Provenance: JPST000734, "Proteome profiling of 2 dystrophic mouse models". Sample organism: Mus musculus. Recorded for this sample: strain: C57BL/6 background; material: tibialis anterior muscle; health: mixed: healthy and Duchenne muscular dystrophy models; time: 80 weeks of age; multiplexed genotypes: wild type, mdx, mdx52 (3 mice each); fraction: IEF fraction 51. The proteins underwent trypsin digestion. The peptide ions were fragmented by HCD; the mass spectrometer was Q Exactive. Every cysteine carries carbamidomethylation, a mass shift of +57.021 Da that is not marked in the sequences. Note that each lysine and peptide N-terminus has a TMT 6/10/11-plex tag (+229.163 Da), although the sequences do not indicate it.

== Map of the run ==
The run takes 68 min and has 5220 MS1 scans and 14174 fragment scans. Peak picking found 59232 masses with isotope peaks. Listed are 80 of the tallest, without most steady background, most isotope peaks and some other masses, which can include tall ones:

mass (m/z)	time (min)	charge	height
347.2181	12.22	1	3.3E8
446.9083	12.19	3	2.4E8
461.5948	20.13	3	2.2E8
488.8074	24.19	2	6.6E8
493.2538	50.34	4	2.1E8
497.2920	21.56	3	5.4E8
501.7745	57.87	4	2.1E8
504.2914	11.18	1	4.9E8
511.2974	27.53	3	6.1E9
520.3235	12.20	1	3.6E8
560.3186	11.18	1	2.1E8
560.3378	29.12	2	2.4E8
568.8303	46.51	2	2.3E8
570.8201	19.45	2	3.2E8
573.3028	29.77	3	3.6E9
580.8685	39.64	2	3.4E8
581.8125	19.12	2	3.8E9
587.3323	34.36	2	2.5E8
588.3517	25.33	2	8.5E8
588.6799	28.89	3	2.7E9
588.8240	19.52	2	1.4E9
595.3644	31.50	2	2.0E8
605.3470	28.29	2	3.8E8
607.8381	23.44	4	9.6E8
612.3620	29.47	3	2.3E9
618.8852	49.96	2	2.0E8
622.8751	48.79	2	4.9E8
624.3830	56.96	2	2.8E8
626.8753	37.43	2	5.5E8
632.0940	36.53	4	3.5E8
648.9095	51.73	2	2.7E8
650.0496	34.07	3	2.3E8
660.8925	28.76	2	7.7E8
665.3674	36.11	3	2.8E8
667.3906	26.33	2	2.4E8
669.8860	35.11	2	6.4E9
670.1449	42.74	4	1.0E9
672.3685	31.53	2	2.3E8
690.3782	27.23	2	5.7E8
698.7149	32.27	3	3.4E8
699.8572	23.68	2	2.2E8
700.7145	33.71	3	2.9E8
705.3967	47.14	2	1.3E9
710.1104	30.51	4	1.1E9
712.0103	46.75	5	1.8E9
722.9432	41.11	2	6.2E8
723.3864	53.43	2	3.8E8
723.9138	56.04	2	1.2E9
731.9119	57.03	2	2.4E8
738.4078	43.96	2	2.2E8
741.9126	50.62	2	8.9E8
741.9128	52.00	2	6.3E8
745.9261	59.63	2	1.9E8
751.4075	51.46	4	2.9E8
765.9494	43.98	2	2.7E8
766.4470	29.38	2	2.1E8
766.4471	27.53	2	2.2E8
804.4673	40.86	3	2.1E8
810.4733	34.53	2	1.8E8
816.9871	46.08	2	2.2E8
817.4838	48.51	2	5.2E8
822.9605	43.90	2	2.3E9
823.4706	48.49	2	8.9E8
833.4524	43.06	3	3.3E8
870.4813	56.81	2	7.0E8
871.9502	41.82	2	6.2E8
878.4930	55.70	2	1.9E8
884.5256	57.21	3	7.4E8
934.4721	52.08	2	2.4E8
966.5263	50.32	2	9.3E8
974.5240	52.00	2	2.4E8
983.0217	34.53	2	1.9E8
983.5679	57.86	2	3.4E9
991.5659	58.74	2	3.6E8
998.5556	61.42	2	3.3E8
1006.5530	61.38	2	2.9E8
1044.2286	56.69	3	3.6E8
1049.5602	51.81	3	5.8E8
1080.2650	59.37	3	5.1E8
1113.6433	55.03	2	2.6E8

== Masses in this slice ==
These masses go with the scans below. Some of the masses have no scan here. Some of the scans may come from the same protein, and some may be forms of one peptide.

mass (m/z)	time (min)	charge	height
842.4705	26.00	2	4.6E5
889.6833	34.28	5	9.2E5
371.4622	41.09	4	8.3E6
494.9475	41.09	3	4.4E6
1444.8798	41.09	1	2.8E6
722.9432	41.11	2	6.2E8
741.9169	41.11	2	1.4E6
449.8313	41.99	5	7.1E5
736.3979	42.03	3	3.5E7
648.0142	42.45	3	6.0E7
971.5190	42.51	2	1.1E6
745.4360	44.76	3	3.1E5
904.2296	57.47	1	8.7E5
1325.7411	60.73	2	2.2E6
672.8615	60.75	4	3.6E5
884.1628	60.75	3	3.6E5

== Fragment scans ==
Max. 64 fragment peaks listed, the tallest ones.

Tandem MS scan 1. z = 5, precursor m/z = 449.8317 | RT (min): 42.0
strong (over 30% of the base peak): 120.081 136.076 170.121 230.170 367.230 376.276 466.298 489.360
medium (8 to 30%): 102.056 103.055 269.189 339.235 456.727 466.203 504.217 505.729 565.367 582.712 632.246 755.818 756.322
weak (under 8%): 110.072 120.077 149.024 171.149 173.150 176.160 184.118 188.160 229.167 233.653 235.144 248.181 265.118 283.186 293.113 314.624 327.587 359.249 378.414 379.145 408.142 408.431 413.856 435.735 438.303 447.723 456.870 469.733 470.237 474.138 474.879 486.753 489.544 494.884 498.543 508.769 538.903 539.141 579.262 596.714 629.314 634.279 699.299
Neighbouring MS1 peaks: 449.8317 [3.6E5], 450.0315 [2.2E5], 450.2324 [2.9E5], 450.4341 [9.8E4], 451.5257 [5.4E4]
Annotated peaks: 102.056 is Imm-E, 110.072 is Imm-H, 120.081 is Imm-F, 136.076 is Imm-Y, 184.118 is b1++, 230.170 is tag ion, 233.653 is b2++, 283.186 is b3++, 339.235 is a1, 359.249 is y1-NH3, 367.230 is b1, 376.276 is y1, 438.303 is a2, 466.298 is b2, 489.360 is y2, 505.729 is b6++, 565.367 is b3, 634.279 is b8++, 755.818 is b10++, 756.322 is b10++ isotope
Top candidate: HVVYEDEQENFVLK + a calcium ion in place of two protons (+37.947 Da) (site open)
How sure: 0.90
Next best: none
Protein: Obscurin (Obscn, A2AAJ9)

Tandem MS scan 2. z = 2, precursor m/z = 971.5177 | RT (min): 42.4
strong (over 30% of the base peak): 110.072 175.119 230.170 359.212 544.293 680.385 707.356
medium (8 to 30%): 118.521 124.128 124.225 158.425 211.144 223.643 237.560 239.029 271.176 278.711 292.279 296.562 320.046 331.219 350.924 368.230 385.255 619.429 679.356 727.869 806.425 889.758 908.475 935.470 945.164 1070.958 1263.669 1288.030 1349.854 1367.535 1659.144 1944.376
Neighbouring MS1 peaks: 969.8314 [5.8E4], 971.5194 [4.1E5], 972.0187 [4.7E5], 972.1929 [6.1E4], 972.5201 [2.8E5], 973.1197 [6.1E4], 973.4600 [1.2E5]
Annotated peaks: 110.072 is Imm-H, 175.119 is y1, 211.144 is PL internal, 230.170 is tag ion, 271.176 is y2-NH3, 331.219 is a1, 359.212 is b1, 368.230 is y3-NH3, 385.255 is y3, 544.293 is b3, 680.385 is y6, 707.356 is b4, 806.425 is b5, 935.470 is b6
Top candidate: EGQYVEVLDSAHPLR
How sure: 0.99
Next best: none
Protein: Obscurin (Obscn, A2AAJ9)

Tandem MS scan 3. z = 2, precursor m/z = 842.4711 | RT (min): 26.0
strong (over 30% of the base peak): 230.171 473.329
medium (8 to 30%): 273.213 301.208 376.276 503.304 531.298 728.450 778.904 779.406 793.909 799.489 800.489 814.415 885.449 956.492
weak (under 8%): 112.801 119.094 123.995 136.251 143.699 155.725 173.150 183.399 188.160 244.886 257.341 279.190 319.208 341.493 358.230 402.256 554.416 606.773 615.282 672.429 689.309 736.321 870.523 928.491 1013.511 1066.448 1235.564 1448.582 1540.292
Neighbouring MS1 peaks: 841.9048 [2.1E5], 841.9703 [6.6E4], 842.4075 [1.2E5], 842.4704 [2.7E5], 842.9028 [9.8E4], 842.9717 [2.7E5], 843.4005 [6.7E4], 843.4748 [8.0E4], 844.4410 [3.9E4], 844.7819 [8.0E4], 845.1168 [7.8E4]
Annotated peaks: 230.171 is tag ion, 273.213 is a1, 301.208 is b1, 376.276 is y1, 402.256 is b2, 473.329 is y2, 503.304 is a3, 531.298 is b3, 728.450 is y5, 799.489 is y6, 814.415 is b6, 870.523 is y7, 885.449 is b7, 928.491 is a8, 956.492 is b8, 1013.511 is b9
Top candidate: ATEGPEAAGPTPK
How sure: 0.99
Next best: none
Protein: a variant or close relative of EH domain-binding protein 1-like protein 1 (Ehbp1l1, Q99MS7)

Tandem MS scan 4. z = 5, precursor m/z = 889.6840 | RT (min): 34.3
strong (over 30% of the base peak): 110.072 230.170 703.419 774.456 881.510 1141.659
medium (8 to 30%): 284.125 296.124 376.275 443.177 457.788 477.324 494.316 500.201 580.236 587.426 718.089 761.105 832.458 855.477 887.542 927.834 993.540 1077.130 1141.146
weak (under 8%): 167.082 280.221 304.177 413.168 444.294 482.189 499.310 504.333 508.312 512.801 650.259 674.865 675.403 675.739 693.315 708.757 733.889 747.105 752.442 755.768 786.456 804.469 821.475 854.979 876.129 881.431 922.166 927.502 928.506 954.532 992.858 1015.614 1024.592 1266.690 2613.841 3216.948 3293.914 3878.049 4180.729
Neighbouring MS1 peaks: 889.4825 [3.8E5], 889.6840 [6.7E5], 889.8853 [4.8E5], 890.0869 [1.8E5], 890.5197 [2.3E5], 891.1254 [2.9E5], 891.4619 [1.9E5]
Annotated peaks: 110.072 is Imm-H, 230.170 is tag ion, 284.125 is EPG internal, 376.275 is y1, 413.168 is EPGE internal, 443.177 is EESP internal, 457.788 is b4++, 477.324 is y2, 499.310 is b5-H2O++, 500.201 is PGEES internal, 508.312 is b5++, 512.801 is y7++, 580.236 is PSEEH internal, 587.426 is b1, 675.403 is b12+++, 675.739 is b12+++ isotope, 693.315 is PSEEHL internal, 703.419 is y4, 718.089 is b13+++, 733.889 is y11++, 761.105 is b14+++, 774.456 is y5, 855.477 is b17+++, 887.542 is y6, 927.502 is b19+++, 927.834 is b19+++ isotope, 1015.614 is b5, 1024.592 is y7, 1141.146 is b14++
Top candidate: KPTETPPVKETQQEPGEESPVPSEEHLAPETK via the M+2 peak
How sure: 0.85
Next best: anything else, 0.15
Protein: Transforming, acidic coiled-coil containing protein 2 (Tacc2, E9Q8T1)

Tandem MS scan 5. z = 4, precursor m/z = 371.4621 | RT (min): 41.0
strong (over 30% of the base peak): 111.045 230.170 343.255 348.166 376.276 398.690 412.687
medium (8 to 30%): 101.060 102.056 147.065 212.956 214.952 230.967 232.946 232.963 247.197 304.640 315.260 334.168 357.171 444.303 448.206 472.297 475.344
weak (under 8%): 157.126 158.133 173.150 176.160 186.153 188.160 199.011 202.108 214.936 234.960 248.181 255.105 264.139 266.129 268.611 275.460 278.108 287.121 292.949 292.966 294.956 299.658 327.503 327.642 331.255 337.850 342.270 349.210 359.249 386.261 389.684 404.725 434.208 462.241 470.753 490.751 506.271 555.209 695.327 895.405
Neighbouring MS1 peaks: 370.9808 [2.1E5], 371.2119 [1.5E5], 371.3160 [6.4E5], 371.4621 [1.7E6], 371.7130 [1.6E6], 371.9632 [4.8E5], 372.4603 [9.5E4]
Annotated peaks: 102.056 is Imm-E, 230.170 is tag ion, 315.260 is a1, 343.255 is b1, 359.249 is y1-NH3, 376.276 is y1, 404.725 is y5-H2O++, 444.303 is a2, 462.241 is y6-NH3++, 470.753 is y6++, 472.297 is b2, 475.344 is y2, 506.271 is y7++, 895.405 is b6
Top candidate: IEANEALVK, carrying a calcium ion in place of two protons (+37.947 Da) at an undetermined site
How sure: 0.90
Next best: none
Protein: ATP synthase F(1) complex subunit delta, mitochondrial (Atp5f1d, Q9D3D9)

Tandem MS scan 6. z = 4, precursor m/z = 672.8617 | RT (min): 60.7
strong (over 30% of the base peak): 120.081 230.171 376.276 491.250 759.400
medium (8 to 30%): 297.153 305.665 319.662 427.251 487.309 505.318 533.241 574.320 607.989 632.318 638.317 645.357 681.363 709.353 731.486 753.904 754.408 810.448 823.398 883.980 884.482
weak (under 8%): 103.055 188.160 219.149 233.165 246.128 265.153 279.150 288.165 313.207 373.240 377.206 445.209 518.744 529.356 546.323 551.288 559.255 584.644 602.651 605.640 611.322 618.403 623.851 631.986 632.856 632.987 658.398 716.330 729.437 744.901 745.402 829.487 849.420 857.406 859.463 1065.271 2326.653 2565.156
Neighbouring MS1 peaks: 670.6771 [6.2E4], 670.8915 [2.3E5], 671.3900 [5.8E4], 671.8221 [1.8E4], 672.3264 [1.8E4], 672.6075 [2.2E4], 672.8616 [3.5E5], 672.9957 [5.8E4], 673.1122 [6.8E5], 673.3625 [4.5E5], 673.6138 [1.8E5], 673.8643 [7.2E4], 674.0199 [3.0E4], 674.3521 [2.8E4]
Annotated peaks: 120.081 is Imm-F, 230.171 is tag ion, 376.276 is y1, 377.206 is b1, 427.251 is b2-CH4SO, 487.309 is y2-H2O, 491.250 is b2, 505.318 is y2, 574.320 is b3-CH4SO, 618.403 is y3, 623.851 is y9-H2O++, 632.856 is y9++, 638.317 is b3, 645.357 is b4-CH4SO, 681.363 is y10-NH3++, 709.353 is b4, 731.486 is y4, 744.901 is y12-H2O++, 753.904 is y12++, 754.408 is y12++ isotope, 759.400 is b5-CH4SO, 810.448 is y13++, 823.398 is b5, 883.980 is y14++, 884.482 is y14++ isotope
Top candidate: M(ox)NFANVFIGANPLAVDLLEK plus a calcium ion in place of two protons (+37.947 Da), site not determined
How sure: 0.90
Next best: none
Protein: Mitogen-activated protein kinase 14 (Mapk14, P47811)

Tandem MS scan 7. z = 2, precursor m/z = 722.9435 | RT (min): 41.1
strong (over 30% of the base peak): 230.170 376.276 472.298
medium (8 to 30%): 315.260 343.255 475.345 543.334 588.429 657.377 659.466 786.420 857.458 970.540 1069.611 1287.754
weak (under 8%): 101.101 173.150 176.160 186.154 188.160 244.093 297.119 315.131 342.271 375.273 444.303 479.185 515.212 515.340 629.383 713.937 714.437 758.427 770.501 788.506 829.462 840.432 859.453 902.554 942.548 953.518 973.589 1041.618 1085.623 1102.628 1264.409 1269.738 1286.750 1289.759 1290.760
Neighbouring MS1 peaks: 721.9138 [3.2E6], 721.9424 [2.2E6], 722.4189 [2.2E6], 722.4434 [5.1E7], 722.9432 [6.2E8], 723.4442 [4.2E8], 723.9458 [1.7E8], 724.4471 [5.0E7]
Compared with scan 5, this peptide measures about 37.95 Da lighter. The peaks in common include scan 5's b1, b2, y1 and y2. Shifted by that mass: that scan's b6 to 857.458.
Annotated peaks: 230.170 is tag ion, 244.093 is NE internal, 297.119 is EAN-H2O internal, 315.131 is EAN internal, 315.260 is a1, 343.255 is b1, 376.276 is y1, 444.303 is a2, 472.298 is b2, 475.345 is y2, 515.340 is a3, 543.334 is b3, 588.429 is y3, 629.383 is a4, 657.377 is b4, 659.466 is y4, 713.937 is precursor-H2O++, 714.437 is precursor-NH3++, 758.427 is a5, 770.501 is y5-H2O, 786.420 is b5, 788.506 is y5, 829.462 is a6, 840.432 is b6-NH3, 857.458 is b6, 902.554 is y6, 942.548 is a7, 953.518 is b7-NH3, 970.540 is b7, 973.589 is y7, 1041.618 is a8, 1069.611 is b8, 1102.628 is y8
Top candidate: IEANEALVK
How sure: 0.99
Next best: none
Protein: ATP synthase F(1) complex subunit delta, mitochondrial (Atp5f1d, Q9D3D9)

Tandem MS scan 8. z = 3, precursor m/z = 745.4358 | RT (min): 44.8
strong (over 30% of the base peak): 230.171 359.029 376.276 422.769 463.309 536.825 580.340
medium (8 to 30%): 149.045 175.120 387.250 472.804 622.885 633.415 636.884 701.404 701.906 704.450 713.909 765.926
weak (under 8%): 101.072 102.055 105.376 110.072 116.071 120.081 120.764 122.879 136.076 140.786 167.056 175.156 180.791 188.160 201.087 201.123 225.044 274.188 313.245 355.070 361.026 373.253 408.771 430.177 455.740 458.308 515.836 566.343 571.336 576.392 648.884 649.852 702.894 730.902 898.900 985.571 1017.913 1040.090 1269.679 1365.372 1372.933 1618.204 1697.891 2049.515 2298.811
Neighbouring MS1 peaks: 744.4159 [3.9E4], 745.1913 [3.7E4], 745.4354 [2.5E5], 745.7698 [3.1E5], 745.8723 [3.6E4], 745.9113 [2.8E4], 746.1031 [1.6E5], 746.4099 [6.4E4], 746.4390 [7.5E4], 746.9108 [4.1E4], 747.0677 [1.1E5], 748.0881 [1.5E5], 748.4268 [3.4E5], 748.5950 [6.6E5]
Annotated peaks: 102.055 is Imm-E, 201.087 is EA internal, 201.123 is SL internal, 230.171 is tag ion, 376.276 is y1, 387.250 is b3++, 422.769 is b4++, 463.309 is y2, 536.825 is b6++, 571.336 is b7-H2O++, 576.392 is y3, 580.340 is b7++, 633.415 is y4, 636.884 is b8++, 701.404 is b9++, 701.906 is b9++ isotope, 704.450 is y5, 765.926 is b10++
Top candidate: GKEAVESLEEAGLSK
How sure: 0.99
Next best: none
Protein: EH domain-binding protein 1-like protein 1 (Ehbp1l1, Q99MS7)

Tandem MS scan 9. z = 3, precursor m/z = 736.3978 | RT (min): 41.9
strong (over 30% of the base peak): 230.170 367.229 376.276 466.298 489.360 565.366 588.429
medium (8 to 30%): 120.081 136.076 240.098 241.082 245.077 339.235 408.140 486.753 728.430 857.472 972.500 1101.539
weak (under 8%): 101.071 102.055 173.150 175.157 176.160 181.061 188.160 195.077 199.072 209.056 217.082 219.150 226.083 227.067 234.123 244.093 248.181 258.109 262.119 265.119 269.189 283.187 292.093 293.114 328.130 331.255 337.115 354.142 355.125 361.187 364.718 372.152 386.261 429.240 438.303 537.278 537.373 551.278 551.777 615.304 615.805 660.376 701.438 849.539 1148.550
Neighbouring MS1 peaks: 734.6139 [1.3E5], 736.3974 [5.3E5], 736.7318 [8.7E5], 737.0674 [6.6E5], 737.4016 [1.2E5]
Against scan 1, this peptide measures about 37.95 Da lighter. The peaks in common include that scan's b1, b2, b3, b3++, y1 and y2. Shifted by that mass, divided by the ion's charge: that scan's b6++ to 486.753, b8++ to 615.304.
Annotated peaks: 101.071 is Imm-Q, 102.055 is Imm-E, 120.081 is Imm-F, 136.076 is Imm-Y, 217.082 is ED-CO internal, 226.083 is EN-H2O internal, 227.067 is ED-H2O internal, 230.170 is tag ion, 234.123 is NF-CO internal, 240.098 is EQ-H2O internal, 244.093 is EN internal, 245.077 is ED internal, 258.109 is EQ internal, 262.119 is NF internal, 265.119 is YE-CO internal, 283.187 is b3++, 293.114 is YE internal, 339.235 is a1, 354.142 is QEN-H2O internal, 361.187 is NFV internal, 364.718 is b4++, 367.229 is b1, 372.152 is QEN internal, 376.276 is y1, 408.140 is YED internal, 429.240 is b5++, 438.303 is a2, 466.298 is b2, 486.753 is b6++, 489.360 is y2, 537.373 is a3, 551.278 is b7++, 551.777 is b7++ isotope, 565.366 is b3, 588.429 is y3, 615.304 is b8++, 615.805 is b8++ isotope, 728.430 is b4, 849.539 is y5, 857.472 is b5, 972.500 is b6, 1101.539 is b7
Top candidate: HVVYEDEQENFVLK
How sure: 0.99
Next best: none
Protein: Obscurin (Obscn, A2AAJ9)

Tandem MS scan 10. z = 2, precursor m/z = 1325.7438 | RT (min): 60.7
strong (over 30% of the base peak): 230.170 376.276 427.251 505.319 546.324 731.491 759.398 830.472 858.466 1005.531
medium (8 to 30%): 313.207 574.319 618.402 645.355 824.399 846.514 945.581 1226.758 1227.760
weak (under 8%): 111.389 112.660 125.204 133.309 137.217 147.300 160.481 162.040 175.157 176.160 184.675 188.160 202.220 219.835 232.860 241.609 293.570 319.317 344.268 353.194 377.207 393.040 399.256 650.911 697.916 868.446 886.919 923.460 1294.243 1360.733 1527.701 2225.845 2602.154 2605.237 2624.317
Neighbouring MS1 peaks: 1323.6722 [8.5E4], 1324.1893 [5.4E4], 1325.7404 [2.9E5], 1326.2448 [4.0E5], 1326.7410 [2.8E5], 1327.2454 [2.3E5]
Relative to scan 6, this peptide measures about 37.94 Da lighter. Recurring here: scan 6's b1, y1, y2, y3 and y4.
Annotated peaks: 230.170 is tag ion, 376.276 is y1, 377.207 is b1, 427.251 is b2-CH4SO, 505.319 is y2, 574.319 is b3-CH4SO, 618.402 is y3, 645.355 is b4-CH4SO, 697.916 is y11-NH3++, 731.491 is y4, 759.398 is b5-CH4SO, 846.514 is y5, 858.466 is b6-CH4SO, 945.581 is y6, 1005.531 is b7-CH4SO, 1226.758 is y9, 1227.760 is y9 isotope
Top candidate: M(ox)NFANVFIGANPLAVDLLEK
How sure: 0.90
Next best: none
Protein: Mitogen-activated protein kinase 14 (Mapk14, P47811)

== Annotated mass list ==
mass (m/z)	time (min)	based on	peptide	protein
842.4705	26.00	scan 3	ATEGPEAAGPTPK	a variant or close relative of Ehbp1l1
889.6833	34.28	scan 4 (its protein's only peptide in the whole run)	KPTETPPVKETQQEPGEESPVPSEEHLAPETK via the M+2 peak	Tacc2 (rests on one peptide)
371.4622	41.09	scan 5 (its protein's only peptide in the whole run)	IEANEALVK plus a calcium ion in place of two protons (+37.947 Da), site not determined	Atp5f1d (rests on one peptide)
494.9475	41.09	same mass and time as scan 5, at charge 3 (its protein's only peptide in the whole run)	IEANEALVK + a calcium ion in place of two protons (+37.947 Da) (site open)	Atp5f1d (rests on one peptide)
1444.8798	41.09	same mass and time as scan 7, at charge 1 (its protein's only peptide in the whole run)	IEANEALVK	Atp5f1d (rests on one peptide)
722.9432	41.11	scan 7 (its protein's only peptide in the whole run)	IEANEALVK	Atp5f1d (rests on one peptide)
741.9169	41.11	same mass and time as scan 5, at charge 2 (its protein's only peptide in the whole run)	IEANEALVK and a calcium ion in place of two protons (+37.947 Da), position not fixed by the fragments	Atp5f1d (rests on one peptide)
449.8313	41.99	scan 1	HVVYEDEQENFVLK and a calcium ion in place of two protons (+37.947 Da), position not fixed by the fragments	Obscn
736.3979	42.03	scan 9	HVVYEDEQENFVLK	Obscn
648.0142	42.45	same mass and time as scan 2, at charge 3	EGQYVEVLDSAHPLR	Obscn
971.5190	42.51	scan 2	EGQYVEVLDSAHPLR	Obscn
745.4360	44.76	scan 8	GKEAVESLEEAGLSK	Ehbp1l1
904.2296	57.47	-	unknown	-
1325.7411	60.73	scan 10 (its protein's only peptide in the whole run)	M(ox)NFANVFIGANPLAVDLLEK	Mapk14 (rests on one peptide)
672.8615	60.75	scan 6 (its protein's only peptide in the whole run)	M(ox)NFANVFIGANPLAVDLLEK with a calcium ion in place of two protons (+37.947 Da); the site is not settled	Mapk14 (rests on one peptide)
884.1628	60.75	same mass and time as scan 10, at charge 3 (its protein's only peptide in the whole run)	M(ox)NFANVFIGANPLAVDLLEK	Mapk14 (rests on one peptide)

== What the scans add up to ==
- Scans 1, 2 and 9: 2 peptides of Obscurin (Obscn, A2AAJ9). These scans cover residues 282-295 and 6574-6588 of its 8886 residues.
- Scans 3 and 8: 2 peptides of EH domain-binding protein 1-like protein 1 (Ehbp1l1, Q99MS7) or of its close relatives.